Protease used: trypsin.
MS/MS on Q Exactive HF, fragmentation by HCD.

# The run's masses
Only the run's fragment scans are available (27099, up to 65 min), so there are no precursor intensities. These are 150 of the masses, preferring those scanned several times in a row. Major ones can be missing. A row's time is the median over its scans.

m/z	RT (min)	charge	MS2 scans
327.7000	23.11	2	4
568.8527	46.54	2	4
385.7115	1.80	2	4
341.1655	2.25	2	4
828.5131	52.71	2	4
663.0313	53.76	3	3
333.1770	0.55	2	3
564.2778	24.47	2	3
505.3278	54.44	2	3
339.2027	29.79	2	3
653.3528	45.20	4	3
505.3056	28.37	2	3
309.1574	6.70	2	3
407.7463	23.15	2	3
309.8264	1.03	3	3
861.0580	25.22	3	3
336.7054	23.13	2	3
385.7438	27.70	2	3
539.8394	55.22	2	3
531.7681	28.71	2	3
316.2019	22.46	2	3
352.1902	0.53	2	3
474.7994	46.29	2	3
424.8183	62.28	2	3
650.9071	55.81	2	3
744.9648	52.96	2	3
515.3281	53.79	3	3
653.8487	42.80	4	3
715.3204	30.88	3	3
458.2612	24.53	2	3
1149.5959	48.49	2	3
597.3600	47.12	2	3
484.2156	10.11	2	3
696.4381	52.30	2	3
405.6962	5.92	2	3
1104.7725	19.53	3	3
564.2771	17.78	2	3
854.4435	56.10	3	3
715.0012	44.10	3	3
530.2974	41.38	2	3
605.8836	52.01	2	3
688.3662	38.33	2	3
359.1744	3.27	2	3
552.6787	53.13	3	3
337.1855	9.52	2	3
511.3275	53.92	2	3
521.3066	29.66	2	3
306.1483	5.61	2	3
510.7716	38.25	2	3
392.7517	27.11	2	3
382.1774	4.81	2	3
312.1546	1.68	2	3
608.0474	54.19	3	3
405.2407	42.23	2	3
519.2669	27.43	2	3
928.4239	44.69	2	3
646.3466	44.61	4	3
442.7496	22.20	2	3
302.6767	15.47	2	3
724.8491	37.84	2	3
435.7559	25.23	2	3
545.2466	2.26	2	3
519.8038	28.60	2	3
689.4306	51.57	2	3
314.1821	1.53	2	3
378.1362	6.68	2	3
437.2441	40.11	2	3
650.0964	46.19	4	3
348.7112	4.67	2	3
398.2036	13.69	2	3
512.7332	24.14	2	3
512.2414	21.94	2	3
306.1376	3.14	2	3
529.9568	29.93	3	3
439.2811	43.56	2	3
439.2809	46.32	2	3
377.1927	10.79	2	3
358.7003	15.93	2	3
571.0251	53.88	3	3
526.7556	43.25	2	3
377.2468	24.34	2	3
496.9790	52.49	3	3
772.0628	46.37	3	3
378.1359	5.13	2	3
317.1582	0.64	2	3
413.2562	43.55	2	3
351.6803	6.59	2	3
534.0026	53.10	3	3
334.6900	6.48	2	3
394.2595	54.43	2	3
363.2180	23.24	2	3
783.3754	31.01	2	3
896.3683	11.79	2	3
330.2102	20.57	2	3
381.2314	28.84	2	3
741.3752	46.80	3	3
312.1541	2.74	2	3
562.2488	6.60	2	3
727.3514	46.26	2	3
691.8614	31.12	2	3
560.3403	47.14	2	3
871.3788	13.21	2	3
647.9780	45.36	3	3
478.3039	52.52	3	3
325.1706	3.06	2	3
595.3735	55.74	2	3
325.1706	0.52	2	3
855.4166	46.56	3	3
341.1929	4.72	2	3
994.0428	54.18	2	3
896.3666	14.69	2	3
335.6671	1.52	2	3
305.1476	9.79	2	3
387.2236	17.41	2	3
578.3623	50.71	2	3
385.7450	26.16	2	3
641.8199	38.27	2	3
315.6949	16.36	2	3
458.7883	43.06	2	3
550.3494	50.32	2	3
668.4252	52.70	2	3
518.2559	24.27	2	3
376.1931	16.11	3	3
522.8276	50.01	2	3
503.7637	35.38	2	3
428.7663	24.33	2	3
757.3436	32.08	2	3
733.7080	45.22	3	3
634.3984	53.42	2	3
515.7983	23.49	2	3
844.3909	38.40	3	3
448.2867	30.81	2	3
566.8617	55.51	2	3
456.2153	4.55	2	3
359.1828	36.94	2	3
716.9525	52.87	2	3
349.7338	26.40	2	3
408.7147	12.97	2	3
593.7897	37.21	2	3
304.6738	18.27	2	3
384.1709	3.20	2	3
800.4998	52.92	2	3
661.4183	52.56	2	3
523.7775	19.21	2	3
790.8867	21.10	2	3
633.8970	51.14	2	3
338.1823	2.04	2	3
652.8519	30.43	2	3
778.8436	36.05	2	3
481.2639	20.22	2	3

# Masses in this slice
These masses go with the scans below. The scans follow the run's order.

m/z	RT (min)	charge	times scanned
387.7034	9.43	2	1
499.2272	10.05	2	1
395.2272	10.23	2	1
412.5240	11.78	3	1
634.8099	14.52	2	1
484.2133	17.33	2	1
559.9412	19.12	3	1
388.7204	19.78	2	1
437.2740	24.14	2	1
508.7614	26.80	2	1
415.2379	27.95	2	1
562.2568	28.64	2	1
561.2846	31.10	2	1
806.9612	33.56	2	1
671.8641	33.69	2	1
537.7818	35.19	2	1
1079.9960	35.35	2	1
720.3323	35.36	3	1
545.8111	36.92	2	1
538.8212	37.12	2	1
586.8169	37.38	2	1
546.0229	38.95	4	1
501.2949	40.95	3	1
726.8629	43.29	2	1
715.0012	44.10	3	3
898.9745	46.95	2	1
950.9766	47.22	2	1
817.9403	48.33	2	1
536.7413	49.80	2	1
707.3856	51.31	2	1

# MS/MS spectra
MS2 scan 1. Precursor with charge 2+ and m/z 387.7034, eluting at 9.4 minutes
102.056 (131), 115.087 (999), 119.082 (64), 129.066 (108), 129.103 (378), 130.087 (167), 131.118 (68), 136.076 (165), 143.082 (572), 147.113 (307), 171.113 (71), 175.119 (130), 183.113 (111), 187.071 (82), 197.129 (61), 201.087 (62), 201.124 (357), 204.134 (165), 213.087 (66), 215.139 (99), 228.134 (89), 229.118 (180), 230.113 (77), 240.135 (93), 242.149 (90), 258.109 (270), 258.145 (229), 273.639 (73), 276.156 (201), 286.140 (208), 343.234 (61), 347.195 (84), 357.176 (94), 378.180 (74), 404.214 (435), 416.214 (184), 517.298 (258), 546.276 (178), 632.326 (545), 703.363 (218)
Ions assigned:
* 102.056 = immonium E
* 115.087 = a2
* 129.066 = int GA
* 129.103 = y1-H2O
* 130.087 = y1-NH3
* 143.082 = b2
* 147.113 = y1
* 171.113 = int LG
* 187.071 = int AD
* 201.087 = int AE
* 201.124 = int DL-CO
* 229.118 = int DL
* 230.113 = a3
* 242.149 = int LGA
* 258.109 = b3
* 258.145 = y2-H2O
* 276.156 = y2
* 286.140 = int DLG
* 347.195 = y3
* 357.176 = int ADLG
* 404.214 = y4
* 517.298 = y5
* 632.326 = y6
* 703.363 = y7
Ranking:
1) AADLGAEK (very strong, 99%)

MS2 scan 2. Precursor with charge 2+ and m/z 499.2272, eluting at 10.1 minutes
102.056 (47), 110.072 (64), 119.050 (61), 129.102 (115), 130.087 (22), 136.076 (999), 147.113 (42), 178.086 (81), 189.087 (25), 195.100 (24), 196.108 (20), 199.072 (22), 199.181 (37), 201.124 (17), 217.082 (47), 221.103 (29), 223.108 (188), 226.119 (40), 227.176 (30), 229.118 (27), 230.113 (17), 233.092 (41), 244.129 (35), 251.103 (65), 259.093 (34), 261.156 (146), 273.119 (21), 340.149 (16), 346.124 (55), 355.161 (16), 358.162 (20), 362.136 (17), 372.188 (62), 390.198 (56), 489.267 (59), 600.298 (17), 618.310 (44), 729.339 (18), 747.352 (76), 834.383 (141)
Ions assigned:
* 102.056 = immonium E
* 129.102 = y1-H2O
* 130.087 = y1-NH3
* 136.076 = immonium Y
* 147.113 = y1
* 189.087 = int SE-CO
* 199.072 = int SE-H2O
* 201.124 = int EV-CO
* 217.082 = int SE
* 223.108 = a2
* 229.118 = int EV
* 233.092 = b2-H2O
* 244.129 = y2-NH3
* 251.103 = b2
* 259.093 = int EE
* 261.156 = y2
* 340.149 = int EEV-H2O
* 346.124 = int SEE
* 358.162 = int EEV
* 362.136 = b3-H2O
* 372.188 = y3-H2O
* 390.198 = y3
* 489.267 = y4
* 600.298 = y5-H2O
* 618.310 = y5
* 729.339 = y6-H2O
* 747.352 = y6
* 834.383 = y7
Ranking:
1) YSEEVENK (very strong, 99%)

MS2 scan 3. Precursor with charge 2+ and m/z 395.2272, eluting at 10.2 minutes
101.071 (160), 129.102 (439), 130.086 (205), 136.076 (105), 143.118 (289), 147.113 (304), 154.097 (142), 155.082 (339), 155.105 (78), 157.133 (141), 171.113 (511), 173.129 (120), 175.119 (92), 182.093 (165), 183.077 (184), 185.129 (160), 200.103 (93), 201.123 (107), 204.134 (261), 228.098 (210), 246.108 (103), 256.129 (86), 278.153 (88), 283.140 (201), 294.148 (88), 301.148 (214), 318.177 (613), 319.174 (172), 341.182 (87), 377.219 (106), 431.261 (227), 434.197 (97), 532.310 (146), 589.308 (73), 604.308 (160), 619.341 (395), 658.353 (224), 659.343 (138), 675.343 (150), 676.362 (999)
Ions assigned:
* 129.102 = y1-H2O
* 130.086 = y1-NH3
* 143.118 = a2
* 147.113 = y1
* 171.113 = b2
* 204.134 = y2
* 228.098 = int GST-H2O
* 246.108 = int GST
* 301.148 = y3-NH3
* 318.177 = y3
* 341.182 = b4-H2O
* 431.261 = y4
* 532.310 = y5
* 619.341 = y6
* 658.353 = y7-H2O
* 676.362 = y7
Ranking:
1) LGSTINGK (very strong, 99%)

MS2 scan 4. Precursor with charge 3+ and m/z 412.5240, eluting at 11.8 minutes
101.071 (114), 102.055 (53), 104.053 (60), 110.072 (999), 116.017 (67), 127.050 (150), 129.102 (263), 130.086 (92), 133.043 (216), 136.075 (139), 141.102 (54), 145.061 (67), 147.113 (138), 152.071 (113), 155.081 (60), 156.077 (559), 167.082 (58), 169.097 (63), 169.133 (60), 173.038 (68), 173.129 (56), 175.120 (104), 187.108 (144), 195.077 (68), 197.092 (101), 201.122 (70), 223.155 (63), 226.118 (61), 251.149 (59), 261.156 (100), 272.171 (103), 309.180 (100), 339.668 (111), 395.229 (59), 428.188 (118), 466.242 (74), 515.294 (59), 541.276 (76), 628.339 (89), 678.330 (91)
Ions assigned:
* 101.071 = immonium Q
* 110.072 = immonium H
* 127.050 = int GS-H2O
* 133.043 = a1
* 145.061 = int GS
* 155.081 = int GP
* 156.077 = y1
* 173.129 = int IS-CO
* 201.122 = int IS
* 223.155 = int HI-CO
* 251.149 = int HI
* 339.668 = y6 2+
* 428.188 = y4
* 466.242 = y9 2+
* 541.276 = y5
* 678.330 = y6
Ranking:
1) C(+57.02)GSGPVHISGQH (moderate, 80%)

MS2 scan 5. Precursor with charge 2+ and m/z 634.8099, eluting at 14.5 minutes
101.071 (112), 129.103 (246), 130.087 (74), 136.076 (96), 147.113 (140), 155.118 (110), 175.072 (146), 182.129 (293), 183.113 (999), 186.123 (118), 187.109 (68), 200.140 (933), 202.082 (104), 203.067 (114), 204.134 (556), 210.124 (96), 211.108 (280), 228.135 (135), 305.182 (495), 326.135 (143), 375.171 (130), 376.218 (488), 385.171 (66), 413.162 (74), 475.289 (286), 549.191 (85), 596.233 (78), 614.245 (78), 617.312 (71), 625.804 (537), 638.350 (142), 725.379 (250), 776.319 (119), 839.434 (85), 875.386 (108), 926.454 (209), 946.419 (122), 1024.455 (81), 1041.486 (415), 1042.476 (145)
Ions assigned:
* 101.071 = a1
* 129.103 = y1-H2O
* 130.087 = y1-NH3
* 136.076 = immonium Y
* 147.113 = y1
* 175.072 = int DS-CO
* 186.123 = y2-H2O
* 187.109 = y2-NH3
* 200.140 = a2
* 202.082 = int SN
* 203.067 = int DS
* 204.134 = y2
* 210.124 = b2-H2O
* 211.108 = b2-NH3
* 228.135 = b2
* 305.182 = y3
* 326.135 = b3-NH3
* 376.218 = y4
* 413.162 = b4-NH3
* 475.289 = y5
* 614.245 = b6-NH3
* 625.804 = p-H2O 2+
* 638.350 = y6
* 725.379 = y7
* 776.319 = b7-H2O
* 839.434 = y8
* 875.386 = b8-H2O
* 926.454 = y9
* 946.419 = b9-H2O
* 1024.455 = y10-NH3
* 1041.486 = y10
Ranking:
1) QVDSNSYVATGK (very strong, 99%)

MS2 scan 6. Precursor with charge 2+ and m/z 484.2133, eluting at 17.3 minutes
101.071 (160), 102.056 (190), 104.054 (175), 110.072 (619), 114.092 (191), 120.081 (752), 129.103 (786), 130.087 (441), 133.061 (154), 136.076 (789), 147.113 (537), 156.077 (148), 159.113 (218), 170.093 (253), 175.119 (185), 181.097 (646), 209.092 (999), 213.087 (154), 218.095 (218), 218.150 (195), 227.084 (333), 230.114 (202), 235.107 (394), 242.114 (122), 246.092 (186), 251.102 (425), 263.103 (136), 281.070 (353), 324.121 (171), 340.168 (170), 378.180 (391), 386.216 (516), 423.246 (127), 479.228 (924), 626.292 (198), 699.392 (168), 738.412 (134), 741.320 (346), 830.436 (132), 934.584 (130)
Ions assigned:
* 102.056 = a1
* 120.081 = immonium F
* 129.103 = y1-H2O
* 130.087 = y1-NH3
* 147.113 = y1
* 209.092 = b2-H2O
* 218.150 = y2
* 324.121 = b3-H2O
* 378.180 = y3
* 479.228 = y4
* 626.292 = y5
* 741.320 = y6
Ranking:
1) EPDFTC(+57.02)AK (very strong, 99%)

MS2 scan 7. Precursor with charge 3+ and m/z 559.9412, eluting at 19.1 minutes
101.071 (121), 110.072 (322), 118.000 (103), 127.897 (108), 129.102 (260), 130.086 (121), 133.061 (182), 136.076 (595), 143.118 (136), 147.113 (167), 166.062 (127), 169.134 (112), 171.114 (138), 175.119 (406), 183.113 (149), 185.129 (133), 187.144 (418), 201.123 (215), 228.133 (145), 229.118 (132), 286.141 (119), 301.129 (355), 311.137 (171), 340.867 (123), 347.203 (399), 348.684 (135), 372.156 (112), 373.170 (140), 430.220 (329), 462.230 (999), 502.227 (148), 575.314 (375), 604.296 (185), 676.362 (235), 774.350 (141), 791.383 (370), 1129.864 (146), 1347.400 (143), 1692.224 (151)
Ions assigned:
* 110.072 = immonium H
* 136.076 = immonium Y
* 175.119 = y1
* 201.123 = int LD-CO
* 229.118 = int LD
* 301.129 = b2
* 347.203 = y3
* 373.170 = int KED
* 462.230 = y4
* 575.314 = y5
* 676.362 = y6
* 791.383 = y7
Ranking:
1) YHKEDTLDTIDATR (very strong, 99%)

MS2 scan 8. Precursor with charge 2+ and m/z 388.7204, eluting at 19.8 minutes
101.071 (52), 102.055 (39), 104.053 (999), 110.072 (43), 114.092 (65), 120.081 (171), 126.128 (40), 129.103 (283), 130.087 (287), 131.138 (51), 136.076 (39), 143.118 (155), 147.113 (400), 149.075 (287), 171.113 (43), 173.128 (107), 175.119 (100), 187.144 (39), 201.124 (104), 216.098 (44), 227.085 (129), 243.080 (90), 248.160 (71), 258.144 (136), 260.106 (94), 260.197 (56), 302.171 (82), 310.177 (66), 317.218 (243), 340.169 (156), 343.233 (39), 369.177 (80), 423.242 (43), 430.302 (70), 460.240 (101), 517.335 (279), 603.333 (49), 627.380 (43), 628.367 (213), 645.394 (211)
Ions assigned:
* 101.071 = immonium Q
* 104.053 = immonium M
* 129.103 = y1-H2O
* 130.087 = y1-NH3
* 143.118 = int IG-CO
* 147.113 = y1
* 171.113 = int IG
* 173.128 = int SI-CO
* 201.124 = int SI
* 216.098 = int QS
* 243.080 = b2-NH3
* 258.144 = int SIG
* 260.106 = b2
* 260.197 = y2
* 317.218 = y3
* 430.302 = y4
* 517.335 = y5
* 627.380 = y6-H2O
* 628.367 = y6-NH3
* 645.394 = y6
Ranking:
1) MQSIGIK (very strong, 99%)

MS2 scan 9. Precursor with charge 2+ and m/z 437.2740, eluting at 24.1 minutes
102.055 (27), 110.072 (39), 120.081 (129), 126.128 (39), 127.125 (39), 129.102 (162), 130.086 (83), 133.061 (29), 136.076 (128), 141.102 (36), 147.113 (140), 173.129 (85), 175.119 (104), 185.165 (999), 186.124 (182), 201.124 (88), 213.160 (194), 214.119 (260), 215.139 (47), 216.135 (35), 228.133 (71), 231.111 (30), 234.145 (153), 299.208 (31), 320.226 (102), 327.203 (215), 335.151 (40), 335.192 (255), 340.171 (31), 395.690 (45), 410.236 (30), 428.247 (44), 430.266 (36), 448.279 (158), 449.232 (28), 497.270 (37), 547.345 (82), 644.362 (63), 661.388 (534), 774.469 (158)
Ions assigned:
* 129.102 = y1-H2O
* 130.086 = y1-NH3
* 147.113 = y1
* 185.165 = a2
* 186.124 = int NV-CO
* 213.160 = b2
* 214.119 = int NV
* 215.139 = int LT
* 216.135 = y2-H2O
* 228.133 = int IN
* 234.145 = y2
* 299.208 = a3
* 327.203 = b3
* 335.192 = y3
* 428.247 = int NVLT
* 430.266 = y4-H2O
* 448.279 = y4
* 547.345 = y5
* 644.362 = y6-NH3
* 661.388 = y6
* 774.469 = y7
Ranking:
1) VINVLTSK (very strong, 99%)

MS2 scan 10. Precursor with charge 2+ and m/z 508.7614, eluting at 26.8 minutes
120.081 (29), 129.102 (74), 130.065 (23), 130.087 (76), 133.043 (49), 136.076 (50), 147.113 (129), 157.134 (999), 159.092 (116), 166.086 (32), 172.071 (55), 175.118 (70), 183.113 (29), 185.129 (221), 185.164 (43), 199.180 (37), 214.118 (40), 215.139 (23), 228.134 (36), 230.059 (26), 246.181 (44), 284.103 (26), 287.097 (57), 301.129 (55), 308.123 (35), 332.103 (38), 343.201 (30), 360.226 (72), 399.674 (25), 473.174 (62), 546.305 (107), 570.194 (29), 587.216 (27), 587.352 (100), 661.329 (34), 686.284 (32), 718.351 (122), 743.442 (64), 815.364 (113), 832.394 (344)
Ions assigned:
* 129.102 = y1-H2O
* 130.087 = y1-NH3
* 147.113 = y1
* 157.134 = a2
* 159.092 = immonium W
* 172.071 = int NG
* 185.129 = b2
* 214.118 = int NV
* 228.134 = int LN
* 246.181 = y2
* 287.097 = int NGN(+0.98)
* 301.129 = int WN
* 343.201 = y3-NH3
* 360.226 = y3
* 546.305 = y4
* 661.329 = y5
* 718.351 = y6
* 815.364 = y7-NH3
* 832.394 = y7
Ranking:
1) ALNGN(+0.98)WNVK (very strong, 99%)

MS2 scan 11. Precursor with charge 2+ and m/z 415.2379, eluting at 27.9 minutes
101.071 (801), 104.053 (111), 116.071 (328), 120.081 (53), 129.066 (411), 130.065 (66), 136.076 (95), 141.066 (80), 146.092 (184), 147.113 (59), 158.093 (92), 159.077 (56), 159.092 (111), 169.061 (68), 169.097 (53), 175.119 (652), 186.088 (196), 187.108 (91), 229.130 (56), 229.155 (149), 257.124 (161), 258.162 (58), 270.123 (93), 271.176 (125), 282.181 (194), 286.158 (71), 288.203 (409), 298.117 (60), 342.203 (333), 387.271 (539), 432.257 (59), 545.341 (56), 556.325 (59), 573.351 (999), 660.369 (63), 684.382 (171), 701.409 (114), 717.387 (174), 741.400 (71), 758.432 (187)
Ions assigned:
* 101.071 = a2
* 129.066 = b2
* 158.093 = y1-NH3
* 159.092 = immonium W
* 175.119 = y1
* 186.088 = int GQ
* 229.130 = a3
* 257.124 = b3
* 258.162 = int WV-CO
* 271.176 = y2-NH3
* 286.158 = int WV
* 288.203 = y2
* 387.271 = y3
* 556.325 = y4-NH3
* 573.351 = y4
* 684.382 = y5-NH3
* 701.409 = y5
* 741.400 = y6-NH3
* 758.432 = y6
Ranking:
1) AGQWVIR (very strong, 99%)

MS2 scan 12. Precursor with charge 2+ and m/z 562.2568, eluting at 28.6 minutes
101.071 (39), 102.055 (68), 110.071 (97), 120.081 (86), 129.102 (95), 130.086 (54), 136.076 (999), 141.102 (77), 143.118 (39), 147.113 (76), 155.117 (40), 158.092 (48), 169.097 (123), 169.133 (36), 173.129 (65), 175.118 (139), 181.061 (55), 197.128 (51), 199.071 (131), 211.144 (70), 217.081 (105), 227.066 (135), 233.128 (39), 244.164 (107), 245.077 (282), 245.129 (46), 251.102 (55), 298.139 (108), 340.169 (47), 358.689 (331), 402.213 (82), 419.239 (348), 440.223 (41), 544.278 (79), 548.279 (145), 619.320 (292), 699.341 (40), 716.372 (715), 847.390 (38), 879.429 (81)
Ions assigned:
* 102.055 = a1
* 120.081 = immonium F
* 136.076 = immonium Y
* 141.102 = int PA-CO
* 158.092 = y1-NH3
* 169.097 = int PA
* 175.118 = y1
* 217.081 = a2
* 227.066 = b2-H2O
* 245.077 = b2
* 245.129 = int PF
* 298.139 = int PAE
* 358.689 = y6 2+
* 402.213 = y3-NH3
* 419.239 = y3
* 440.223 = y7 2+
* 548.279 = y4
* 619.320 = y5
* 699.341 = y6-NH3
* 716.372 = y6
* 879.429 = y7
Ranking:
1) EDYPAEPFR (very strong, 99%)

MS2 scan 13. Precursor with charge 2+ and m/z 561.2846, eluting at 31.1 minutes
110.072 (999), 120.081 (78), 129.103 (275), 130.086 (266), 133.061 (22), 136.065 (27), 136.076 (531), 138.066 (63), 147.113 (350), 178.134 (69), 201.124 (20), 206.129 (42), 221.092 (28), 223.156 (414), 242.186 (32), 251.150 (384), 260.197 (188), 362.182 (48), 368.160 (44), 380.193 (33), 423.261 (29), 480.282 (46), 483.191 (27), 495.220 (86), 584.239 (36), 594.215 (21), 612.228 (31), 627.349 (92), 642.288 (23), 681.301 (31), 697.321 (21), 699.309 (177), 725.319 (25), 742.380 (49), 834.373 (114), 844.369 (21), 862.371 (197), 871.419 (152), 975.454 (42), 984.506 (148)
Ions assigned:
* 110.072 = immonium H
* 120.081 = immonium F
* 129.103 = y1-H2O
* 130.086 = y1-NH3
* 136.076 = immonium Y
* 147.113 = y1
* 221.092 = int GY
* 223.156 = a2
* 242.186 = y2-H2O
* 251.150 = b2
* 260.197 = y2
* 362.182 = b3-H2O
* 368.160 = int FGY
* 380.193 = b3
* 423.261 = y3
* 480.282 = y4
* 483.191 = int DFGY
* 495.220 = b4
* 627.349 = y5
* 642.288 = b5
* 681.301 = b6-H2O
* 699.309 = b6
* 742.380 = y6
* 834.373 = a7
* 844.369 = b7-H2O
* 862.371 = b7
* 871.419 = y7
* 975.454 = b8
* 984.506 = y8
Ranking:
1) HLEDFGYLK (very strong, 99%)

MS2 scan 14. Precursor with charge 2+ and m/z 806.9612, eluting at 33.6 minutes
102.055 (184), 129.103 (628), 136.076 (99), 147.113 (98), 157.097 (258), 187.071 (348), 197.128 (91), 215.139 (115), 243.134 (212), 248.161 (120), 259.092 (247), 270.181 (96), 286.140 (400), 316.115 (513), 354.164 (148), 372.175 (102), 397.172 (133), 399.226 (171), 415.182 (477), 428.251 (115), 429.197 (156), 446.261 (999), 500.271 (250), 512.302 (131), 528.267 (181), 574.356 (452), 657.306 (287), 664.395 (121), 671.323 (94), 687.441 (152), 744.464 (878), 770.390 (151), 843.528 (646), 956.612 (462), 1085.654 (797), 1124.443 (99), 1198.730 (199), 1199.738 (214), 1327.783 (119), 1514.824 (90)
Ions assigned:
* 102.055 = immonium E
* 129.103 = a2
* 147.113 = y1
* 157.097 = b2
* 187.071 = int GE
* 215.139 = int EI-CO
* 243.134 = int EI
* 248.161 = y2
* 259.092 = int EE
* 270.181 = int IVG
* 286.140 = b3
* 316.115 = int GEE
* 354.164 = int EEI-H2O
* 372.175 = int EEI
* 397.172 = b4-H2O
* 399.226 = int EIVG
* 415.182 = b4
* 428.251 = y4-H2O
* 429.197 = int GEEI
* 446.261 = y4
* 500.271 = a5
* 528.267 = b5
* 574.356 = y5
* 657.306 = b6
* 664.395 = y12 2+
* 687.441 = y6
* 744.464 = y7
* 770.390 = b7
* 843.528 = y8
* 956.612 = y9
* 1085.654 = y10
* 1198.730 = y11
* 1199.738 = y11 isotope
* 1327.783 = y12
Ranking:
1) VGEEIEIVGIKPTTK (very strong, 99%)

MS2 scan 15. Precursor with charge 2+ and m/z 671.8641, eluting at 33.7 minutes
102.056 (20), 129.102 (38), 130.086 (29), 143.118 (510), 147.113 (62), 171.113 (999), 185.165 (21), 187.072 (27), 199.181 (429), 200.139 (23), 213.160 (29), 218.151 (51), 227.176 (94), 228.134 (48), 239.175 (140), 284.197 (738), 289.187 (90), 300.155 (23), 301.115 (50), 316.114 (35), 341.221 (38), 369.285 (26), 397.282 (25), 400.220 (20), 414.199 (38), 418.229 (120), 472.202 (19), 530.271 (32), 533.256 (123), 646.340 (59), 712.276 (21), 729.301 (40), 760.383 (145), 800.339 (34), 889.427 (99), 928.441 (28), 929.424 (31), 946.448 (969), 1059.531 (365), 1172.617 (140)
Ions assigned:
* 102.056 = immonium E
* 129.102 = y1-H2O
* 130.086 = y1-NH3
* 143.118 = a2
* 147.113 = y1
* 171.113 = b2
* 185.165 = int VL-CO
* 187.072 = int GE
* 199.181 = int LI-CO
* 200.139 = y2-H2O
* 213.160 = int VL
* 218.151 = y2
* 227.176 = int LI
* 228.134 = int NL
* 284.197 = b3
* 289.187 = y3
* 300.155 = int IGE
* 301.115 = int GEN
* 316.114 = int DEA
* 369.285 = a4
* 397.282 = b4
* 400.220 = y4-H2O
* 414.199 = int IGEN
* 418.229 = y4
* 472.202 = int ENLD
* 530.271 = y10 2+
* 533.256 = y5
* 646.340 = y6
* 760.383 = y7
* 889.427 = y8
* 928.441 = y9-H2O
* 929.424 = y9-NH3
* 946.448 = y9
* 1059.531 = y10
* 1172.617 = y11
Ranking:
1) AVLIGENLDEAAK (very strong, 99%)

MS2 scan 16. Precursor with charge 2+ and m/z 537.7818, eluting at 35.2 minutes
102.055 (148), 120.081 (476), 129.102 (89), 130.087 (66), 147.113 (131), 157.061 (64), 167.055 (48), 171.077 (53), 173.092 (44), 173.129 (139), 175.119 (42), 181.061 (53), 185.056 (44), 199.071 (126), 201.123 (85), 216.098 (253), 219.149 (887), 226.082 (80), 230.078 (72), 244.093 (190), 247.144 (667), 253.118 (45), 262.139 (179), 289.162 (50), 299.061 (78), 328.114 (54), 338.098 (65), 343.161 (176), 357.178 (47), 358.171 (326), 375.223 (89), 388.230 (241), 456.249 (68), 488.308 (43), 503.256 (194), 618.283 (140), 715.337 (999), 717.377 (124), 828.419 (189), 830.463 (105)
Ions assigned:
* 120.081 = immonium F
* 175.119 = y1
* 219.149 = a2
* 247.144 = b2
* 289.162 = y3
* 328.114 = int PDD
* 358.171 = y7 2+
* 388.230 = y4
* 503.256 = y5
* 618.283 = y6
* 715.337 = y7
* 828.419 = y8
Ranking:
1) FVIPDDVGGR (very strong, 99%)

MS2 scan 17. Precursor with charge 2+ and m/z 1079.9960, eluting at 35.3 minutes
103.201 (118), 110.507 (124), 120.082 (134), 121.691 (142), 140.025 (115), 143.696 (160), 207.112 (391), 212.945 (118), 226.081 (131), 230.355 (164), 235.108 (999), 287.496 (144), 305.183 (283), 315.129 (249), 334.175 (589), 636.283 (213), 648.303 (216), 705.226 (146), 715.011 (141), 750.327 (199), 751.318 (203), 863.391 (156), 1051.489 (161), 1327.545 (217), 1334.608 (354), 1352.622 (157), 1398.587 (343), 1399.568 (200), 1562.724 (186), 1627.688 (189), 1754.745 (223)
Ions assigned:
* 120.082 = immonium F
* 207.112 = a2
* 235.108 = b2
* 305.183 = y3
* 315.129 = int AGAD
* 334.175 = b3
* 636.283 = y6
* 648.303 = b7
* 750.327 = y7
* 1051.489 = y10
* 1327.545 = y12
* 1334.608 = y13-CH4SO
* 1398.587 = y13
* 1562.724 = y15-CH4SO
* 1754.745 = y17
Ranking:
1) SFVAGADIAEM(+15.99)STLNSDEGTK (very strong, 99%)

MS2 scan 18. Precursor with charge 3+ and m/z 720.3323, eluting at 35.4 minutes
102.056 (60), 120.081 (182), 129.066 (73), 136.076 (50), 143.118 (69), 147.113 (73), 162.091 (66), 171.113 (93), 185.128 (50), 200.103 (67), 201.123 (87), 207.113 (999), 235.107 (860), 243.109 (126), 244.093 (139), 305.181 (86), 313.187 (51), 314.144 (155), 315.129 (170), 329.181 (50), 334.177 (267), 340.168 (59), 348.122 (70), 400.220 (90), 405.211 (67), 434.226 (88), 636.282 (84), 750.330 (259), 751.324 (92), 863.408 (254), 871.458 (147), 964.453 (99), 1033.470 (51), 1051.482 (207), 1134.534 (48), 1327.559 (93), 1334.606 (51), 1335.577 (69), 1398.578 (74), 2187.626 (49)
Same neutral mass as scan 17, in a different charge state and at about the same time. Recurring here: that scan's b2, b3, y3, y6, y7, y10, y12 and y13.
Ions assigned:
* 102.056 = immonium E
* 120.081 = immonium F
* 129.066 = int AG
* 143.118 = int VA-CO
* 147.113 = y1
* 171.113 = int VA
* 185.128 = int IA
* 200.103 = int AGA
* 207.113 = a2
* 235.107 = b2
* 244.093 = int GAD
* 305.181 = y3
* 315.129 = int AGAD
* 329.181 = int TLN
* 334.177 = b3
* 348.122 = int AEM(+15.99)
* 405.211 = b4
* 434.226 = y4
* 636.282 = y6
* 750.330 = y7
* 863.408 = y8
* 964.453 = y9
* 1033.470 = y10-H2O
* 1051.482 = y10
* 1327.559 = y12
* 1334.606 = y13-CH4SO
* 1398.578 = y13
Ranking:
1) SFVAGADIAEM(+15.99)STLNSDEGTK (very strong, 99%)

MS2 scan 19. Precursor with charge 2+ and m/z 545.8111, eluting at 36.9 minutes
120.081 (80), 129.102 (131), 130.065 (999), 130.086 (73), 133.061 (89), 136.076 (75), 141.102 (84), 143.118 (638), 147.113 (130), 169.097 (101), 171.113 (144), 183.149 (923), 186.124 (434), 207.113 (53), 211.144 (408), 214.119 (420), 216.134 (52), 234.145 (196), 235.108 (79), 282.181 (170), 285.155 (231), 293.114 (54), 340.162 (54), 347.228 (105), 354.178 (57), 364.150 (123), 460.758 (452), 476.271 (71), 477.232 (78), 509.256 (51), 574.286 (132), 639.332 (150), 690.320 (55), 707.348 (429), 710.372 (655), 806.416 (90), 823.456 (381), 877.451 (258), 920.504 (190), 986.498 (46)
Ions assigned:
* 129.102 = y1-H2O
* 130.086 = y1-NH3
* 136.076 = immonium Y
* 143.118 = a2
* 147.113 = y1
* 171.113 = b2
* 216.134 = y2-H2O
* 234.145 = y2
* 282.181 = int PLA
* 347.228 = y3
* 364.150 = int AYE
* 460.758 = y8 2+
* 476.271 = y4
* 477.232 = int LAYE
* 574.286 = int PLAYE
* 639.332 = y5
* 710.372 = y6
* 823.456 = y7
* 920.504 = y8
Ranking:
1) GIPLAYEISK (very strong, 99%)

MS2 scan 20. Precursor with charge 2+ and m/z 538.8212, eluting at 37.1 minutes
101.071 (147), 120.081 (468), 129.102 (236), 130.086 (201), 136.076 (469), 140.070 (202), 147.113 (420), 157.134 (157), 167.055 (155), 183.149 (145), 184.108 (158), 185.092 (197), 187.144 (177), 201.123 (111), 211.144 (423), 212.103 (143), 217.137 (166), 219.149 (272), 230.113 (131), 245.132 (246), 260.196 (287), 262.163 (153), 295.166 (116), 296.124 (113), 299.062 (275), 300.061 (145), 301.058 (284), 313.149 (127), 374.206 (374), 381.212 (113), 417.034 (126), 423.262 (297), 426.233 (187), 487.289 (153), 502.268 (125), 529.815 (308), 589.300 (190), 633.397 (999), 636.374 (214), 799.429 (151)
Ions assigned:
* 101.071 = a1
* 129.102 = y1-H2O
* 130.086 = y1-NH3
* 136.076 = immonium Y
* 147.113 = y1
* 183.149 = int IP-CO
* 211.144 = int IP
* 212.103 = b2-H2O
* 230.113 = b2
* 260.196 = y2
* 313.149 = b3-H2O
* 374.206 = int PLY
* 423.262 = y3
* 426.233 = b4-H2O
* 487.289 = int IPLY
* 529.815 = p-H2O 2+
* 633.397 = y5
* 636.374 = b6-H2O
* 799.429 = b7-H2O
Ranking:
1) QTTIPLYLK (very strong, 99%)

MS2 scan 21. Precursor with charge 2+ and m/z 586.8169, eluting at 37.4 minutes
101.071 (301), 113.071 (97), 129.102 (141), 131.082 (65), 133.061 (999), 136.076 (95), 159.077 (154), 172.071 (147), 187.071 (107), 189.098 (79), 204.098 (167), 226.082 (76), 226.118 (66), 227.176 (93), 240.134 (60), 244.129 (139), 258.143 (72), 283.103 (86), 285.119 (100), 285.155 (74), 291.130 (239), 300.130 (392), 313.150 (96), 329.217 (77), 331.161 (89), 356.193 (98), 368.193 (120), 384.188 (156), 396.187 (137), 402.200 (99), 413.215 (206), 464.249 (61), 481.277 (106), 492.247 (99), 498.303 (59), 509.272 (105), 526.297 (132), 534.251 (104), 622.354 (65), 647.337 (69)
Ions assigned:
* 101.071 = immonium Q
* 131.082 = int SA-CO
* 133.061 = y1
* 159.077 = int SA
* 172.071 = b2
* 187.071 = y2-NH3
* 204.098 = y2
* 226.118 = int SGV-H2O
* 227.176 = int LL
* 240.134 = int ISG-H2O
* 244.129 = int SGV
* 258.143 = int ISG
* 283.103 = b3-NH3
* 291.130 = y3
* 300.130 = b3
* 331.161 = int SGVS
* 356.193 = int NQL
* 396.187 = b4-NH3
* 413.215 = b4
* 498.303 = a5
* 509.272 = b5-NH3
* 526.297 = b5
* 534.251 = y6
* 622.354 = b6-NH3
* 647.337 = y7
Ranking:
1) GNQLLISGVSAN (very strong, 99%)

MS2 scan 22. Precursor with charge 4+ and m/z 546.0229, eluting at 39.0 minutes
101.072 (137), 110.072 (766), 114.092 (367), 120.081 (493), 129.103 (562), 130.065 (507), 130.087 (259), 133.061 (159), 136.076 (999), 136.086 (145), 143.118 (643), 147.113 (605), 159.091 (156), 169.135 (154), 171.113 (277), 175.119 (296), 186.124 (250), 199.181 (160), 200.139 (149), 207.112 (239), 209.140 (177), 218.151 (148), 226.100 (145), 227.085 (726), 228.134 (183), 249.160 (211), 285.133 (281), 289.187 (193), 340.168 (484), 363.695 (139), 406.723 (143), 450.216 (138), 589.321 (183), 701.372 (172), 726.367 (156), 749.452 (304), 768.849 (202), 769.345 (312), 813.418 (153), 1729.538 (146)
Ions assigned:
* 110.072 = immonium H
* 120.081 = immonium F
* 129.103 = y1-H2O
* 130.087 = y1-NH3
* 143.118 = a2
* 147.113 = y1
* 171.113 = b2
* 363.695 = y6 2+
* 589.321 = y5
* 726.367 = y6
* 768.849 = y13 2+
* 769.345 = y13 2+ isotope
* 813.418 = y7
Ranking:
1) LGLNVFHVDEENSHIDVDK with an M+1 precursor (strong, 90%)

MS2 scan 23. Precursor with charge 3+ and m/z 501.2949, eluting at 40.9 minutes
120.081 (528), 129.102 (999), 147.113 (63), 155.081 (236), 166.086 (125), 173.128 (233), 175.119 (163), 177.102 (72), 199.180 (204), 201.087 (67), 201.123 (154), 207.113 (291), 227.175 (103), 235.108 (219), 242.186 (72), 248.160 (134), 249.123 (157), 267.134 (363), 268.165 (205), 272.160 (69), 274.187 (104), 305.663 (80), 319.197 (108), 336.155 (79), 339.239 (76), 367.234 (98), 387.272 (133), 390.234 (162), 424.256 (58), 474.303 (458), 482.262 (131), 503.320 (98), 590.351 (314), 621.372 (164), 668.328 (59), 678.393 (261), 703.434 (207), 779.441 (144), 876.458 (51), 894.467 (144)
Ions assigned:
* 120.081 = immonium F
* 175.119 = y1
* 242.186 = b2
* 268.165 = int PGL
* 274.187 = y2
* 339.239 = b3
* 367.234 = int PGLV
* 387.272 = y3
* 474.303 = y4
* 482.262 = int PGLVD
* 621.372 = y5
* 678.393 = y6
* 779.441 = y7
* 876.458 = y8-H2O
* 894.467 = y8
Ranking:
1) IKPGLVDTGFSLVR (very strong, 99%)

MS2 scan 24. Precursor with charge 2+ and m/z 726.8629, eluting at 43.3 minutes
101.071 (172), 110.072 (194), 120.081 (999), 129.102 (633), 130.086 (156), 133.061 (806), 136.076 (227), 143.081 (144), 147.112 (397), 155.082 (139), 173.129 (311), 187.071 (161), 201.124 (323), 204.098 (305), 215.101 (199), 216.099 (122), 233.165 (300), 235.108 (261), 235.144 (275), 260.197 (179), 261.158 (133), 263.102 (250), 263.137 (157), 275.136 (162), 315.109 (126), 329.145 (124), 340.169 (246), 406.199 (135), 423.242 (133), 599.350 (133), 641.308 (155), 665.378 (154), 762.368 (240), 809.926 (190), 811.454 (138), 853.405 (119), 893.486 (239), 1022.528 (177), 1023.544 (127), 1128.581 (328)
Ions assigned:
* 129.102 = y1-H2O
* 130.086 = y1-NH3
* 136.076 = immonium Y
* 147.112 = y1
* 215.101 = b2
* 260.197 = y2
* 329.145 = b3
* 665.378 = y5
* 893.486 = y7
* 1022.528 = y8
Ranking:
1) VDNTEEVYEILK with an M+1 precursor (moderate, 80%)
2) VDN(+0.98)TEEVYEILK (very weak, 10%)
The 1 Da shift has two readings: isotope or deamidation.

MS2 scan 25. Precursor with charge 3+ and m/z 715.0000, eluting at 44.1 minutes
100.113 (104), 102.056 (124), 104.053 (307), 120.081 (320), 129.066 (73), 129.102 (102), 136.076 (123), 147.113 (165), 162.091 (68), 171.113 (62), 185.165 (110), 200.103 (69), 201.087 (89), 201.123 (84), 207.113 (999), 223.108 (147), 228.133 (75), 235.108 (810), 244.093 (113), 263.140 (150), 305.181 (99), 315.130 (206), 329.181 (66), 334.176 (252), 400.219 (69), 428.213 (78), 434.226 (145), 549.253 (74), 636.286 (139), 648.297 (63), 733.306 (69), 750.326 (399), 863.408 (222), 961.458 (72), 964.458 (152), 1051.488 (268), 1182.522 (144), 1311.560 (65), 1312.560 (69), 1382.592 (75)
Relative to scan 18, the neutral mass is about 16.00 Da lighter. Shared peaks include scan 18's y1, y3, y4, y6, y7, y8, y9 and y10. Moved by the same mass: that scan's y12 to 1311.560, y13 to 1382.592.
Ions assigned:
* 102.056 = immonium E
* 104.053 = immonium M
* 120.081 = immonium F
* 129.066 = int AG
* 129.102 = y1-H2O
* 147.113 = y1
* 171.113 = int VA
* 200.103 = int AGA
* 201.087 = int AE
* 207.113 = a2
* 228.133 = int LN
* 235.108 = b2
* 244.093 = int GAD
* 305.181 = y3
* 315.130 = int AGAD
* 329.181 = int TLN
* 334.176 = b3
* 434.226 = y4
* 549.253 = y5
* 636.286 = y6
* 648.297 = b7
* 733.306 = y7-NH3
* 750.326 = y7
* 863.408 = y8
* 961.458 = b10
* 964.458 = y9
* 1051.488 = y10
* 1182.522 = y11
* 1311.560 = y12
* 1312.560 = y12 isotope
* 1382.592 = y13
Ranking:
1) SFVAGADIAEMSTLNSDEGTK (very strong, 99%)

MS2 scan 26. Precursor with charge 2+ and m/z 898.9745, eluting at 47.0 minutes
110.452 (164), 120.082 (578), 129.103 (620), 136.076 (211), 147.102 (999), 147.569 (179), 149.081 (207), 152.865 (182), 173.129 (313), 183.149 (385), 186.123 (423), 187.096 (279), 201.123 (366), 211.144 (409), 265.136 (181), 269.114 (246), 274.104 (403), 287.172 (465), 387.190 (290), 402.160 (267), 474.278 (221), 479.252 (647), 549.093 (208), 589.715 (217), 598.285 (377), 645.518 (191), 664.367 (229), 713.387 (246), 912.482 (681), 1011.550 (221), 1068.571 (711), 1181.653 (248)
Ions assigned:
* 120.082 = immonium F
* 136.076 = immonium Y
* 173.129 = a2
* 183.149 = int PL-CO
* 186.123 = int GK
* 201.123 = b2
* 211.144 = int PL
* 269.114 = y2
* 274.104 = int SGE
* 287.172 = int TGK
* 387.190 = b4
* 402.160 = int SGEQ
* 479.252 = y4
* 598.285 = b6-H2O
* 664.367 = y6
* 912.482 = y8
* 1011.550 = y9
* 1068.571 = y10
* 1181.653 = y11
Ranking:
1) LSGEQTIGVFTGKPLSY (very strong, 99%)

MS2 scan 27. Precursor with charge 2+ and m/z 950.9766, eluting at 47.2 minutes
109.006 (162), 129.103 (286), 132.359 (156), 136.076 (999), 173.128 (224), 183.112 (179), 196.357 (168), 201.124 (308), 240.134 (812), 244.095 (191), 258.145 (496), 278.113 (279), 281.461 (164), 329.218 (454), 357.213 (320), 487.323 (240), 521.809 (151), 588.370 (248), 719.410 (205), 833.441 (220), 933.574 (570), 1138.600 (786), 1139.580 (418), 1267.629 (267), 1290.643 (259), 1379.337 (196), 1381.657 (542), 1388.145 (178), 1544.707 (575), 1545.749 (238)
Ions assigned:
* 129.103 = y1-H2O
* 136.076 = immonium Y
* 173.128 = a2
* 183.112 = b2-H2O
* 201.124 = b2
* 240.134 = b3-H2O
* 258.145 = b3
* 278.113 = int YN
* 329.218 = a4
* 357.213 = b4
* 487.323 = y5
* 588.370 = y6
* 719.410 = y7
* 833.441 = y8
* 1138.600 = y11
* 1267.629 = y12
* 1381.657 = y13
Ranking:
1) VTGVYNEGTFNMTGGLLK (very strong, 99%)

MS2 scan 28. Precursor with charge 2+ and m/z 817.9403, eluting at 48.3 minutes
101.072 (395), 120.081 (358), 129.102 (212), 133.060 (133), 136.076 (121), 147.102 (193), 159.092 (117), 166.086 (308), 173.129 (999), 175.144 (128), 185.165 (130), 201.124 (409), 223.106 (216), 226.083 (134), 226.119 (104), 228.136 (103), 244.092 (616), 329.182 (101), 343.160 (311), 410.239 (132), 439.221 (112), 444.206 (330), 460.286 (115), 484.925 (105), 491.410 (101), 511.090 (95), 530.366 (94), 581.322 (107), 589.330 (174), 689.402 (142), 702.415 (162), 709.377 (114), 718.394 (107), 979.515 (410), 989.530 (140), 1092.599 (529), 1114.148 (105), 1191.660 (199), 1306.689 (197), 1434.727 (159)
Ions assigned:
* 101.072 = immonium Q
* 129.102 = y1-H2O
* 136.076 = immonium Y
* 173.129 = a2
* 201.124 = b2
* 244.092 = int QD
* 329.182 = b3
* 343.160 = int VQD
* 444.206 = b4
* 460.286 = y4
* 589.330 = y5
* 702.415 = y6
* 709.377 = y12-NH3 2+
* 979.515 = y8
* 1092.599 = y9
* 1191.660 = y10
* 1306.689 = y11
Ranking:
1) TVQDVINYIEANKK (very strong, 99%)

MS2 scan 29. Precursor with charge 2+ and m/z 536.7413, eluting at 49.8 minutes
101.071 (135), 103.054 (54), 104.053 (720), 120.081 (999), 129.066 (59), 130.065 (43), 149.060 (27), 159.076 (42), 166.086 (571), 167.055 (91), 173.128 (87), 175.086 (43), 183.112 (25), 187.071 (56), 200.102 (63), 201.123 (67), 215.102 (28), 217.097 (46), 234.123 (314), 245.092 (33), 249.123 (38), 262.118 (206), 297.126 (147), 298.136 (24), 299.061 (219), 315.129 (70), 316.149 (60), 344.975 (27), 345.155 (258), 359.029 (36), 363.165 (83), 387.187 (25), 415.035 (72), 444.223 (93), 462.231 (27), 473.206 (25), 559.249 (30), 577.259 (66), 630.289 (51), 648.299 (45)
Ions assigned:
* 101.071 = immonium Q
* 104.053 = immonium M
* 120.081 = immonium F
* 159.076 = int DA-CO
* 166.086 = y1
* 173.128 = int TV-CO
* 183.112 = int TV-H2O
* 187.071 = int DA
* 200.102 = int AQ
* 201.123 = int TV
* 215.102 = int VD
* 234.123 = a2
* 245.092 = b2-NH3
* 249.123 = int FT
* 262.118 = b2
* 297.126 = y2
* 315.129 = int DAQ
* 316.149 = int TVD
* 345.155 = b3-H2O
* 363.165 = b3
* 387.187 = int TVDA
* 444.223 = b4-H2O
* 462.231 = b4
* 559.249 = b5-H2O
* 577.259 = b5
* 630.289 = b6-H2O
* 648.299 = b6
Ranking:
1) NFTVDAQMF (very strong, 99%)

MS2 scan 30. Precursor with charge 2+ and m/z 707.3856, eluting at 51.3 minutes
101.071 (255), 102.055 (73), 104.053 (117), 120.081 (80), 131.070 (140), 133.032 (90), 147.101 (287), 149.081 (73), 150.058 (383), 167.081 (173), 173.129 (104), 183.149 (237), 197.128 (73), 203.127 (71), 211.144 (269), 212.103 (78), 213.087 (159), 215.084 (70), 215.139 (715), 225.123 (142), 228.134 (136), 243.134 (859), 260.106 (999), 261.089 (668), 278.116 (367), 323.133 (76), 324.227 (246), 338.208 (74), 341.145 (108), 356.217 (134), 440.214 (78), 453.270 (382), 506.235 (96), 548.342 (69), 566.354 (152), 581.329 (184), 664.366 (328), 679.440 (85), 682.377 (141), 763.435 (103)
Ions assigned:
* 101.071 = immonium Q
* 102.055 = a1
* 104.053 = immonium M
* 150.058 = y1
* 183.149 = int LP-CO
* 211.144 = int LP
* 215.139 = a2
* 225.123 = b2-H2O
* 228.134 = int VQ
* 243.134 = b2
* 260.106 = y2-H2O
* 261.089 = y2-NH3
* 278.116 = y2
* 324.227 = int LLP
* 338.208 = b3-H2O
* 356.217 = b3
* 453.270 = b4
* 548.342 = b5-H2O
* 566.354 = b5
* 581.329 = int PLLEQ
* 679.440 = b6
* 682.377 = int PLLEQT
Ranking:
1) ELLPLLEQTVQM (very strong, 99%)

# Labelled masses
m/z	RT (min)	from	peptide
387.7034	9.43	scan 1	AADLGAEK
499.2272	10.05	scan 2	YSEEVENK
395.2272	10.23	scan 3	LGSTINGK
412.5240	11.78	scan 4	C(+57.02)GSGPVHISGQH (uncertain)
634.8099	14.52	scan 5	QVDSNSYVATGK
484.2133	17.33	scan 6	EPDFTC(+57.02)AK
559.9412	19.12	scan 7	YHKEDTLDTIDATR
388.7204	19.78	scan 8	MQSIGIK
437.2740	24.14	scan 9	VINVLTSK
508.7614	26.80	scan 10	ALNGN(+0.98)WNVK
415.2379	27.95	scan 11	AGQWVIR
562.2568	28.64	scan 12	EDYPAEPFR
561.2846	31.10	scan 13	HLEDFGYLK
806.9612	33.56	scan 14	VGEEIEIVGIKPTTK
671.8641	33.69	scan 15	AVLIGENLDEAAK
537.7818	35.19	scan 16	FVIPDDVGGR
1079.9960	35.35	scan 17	SFVAGADIAEM(+15.99)STLNSDEGTK
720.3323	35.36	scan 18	SFVAGADIAEM(+15.99)STLNSDEGTK
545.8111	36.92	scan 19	GIPLAYEISK
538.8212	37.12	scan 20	QTTIPLYLK
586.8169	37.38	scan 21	GNQLLISGVSAN
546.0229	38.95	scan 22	LGLNVFHVDEENSHIDVDK with an M+1 precursor
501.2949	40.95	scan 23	IKPGLVDTGFSLVR
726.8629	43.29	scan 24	VDNTEEVYEILK with an M+1 precursor (uncertain)
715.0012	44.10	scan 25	SFVAGADIAEMSTLNSDEGTK
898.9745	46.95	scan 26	LSGEQTIGVFTGKPLSY
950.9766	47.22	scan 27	VTGVYNEGTFNMTGGLLK
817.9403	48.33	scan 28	TVQDVINYIEANKK
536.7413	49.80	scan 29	NFTVDAQMF
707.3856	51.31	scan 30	ELLPLLEQTVQM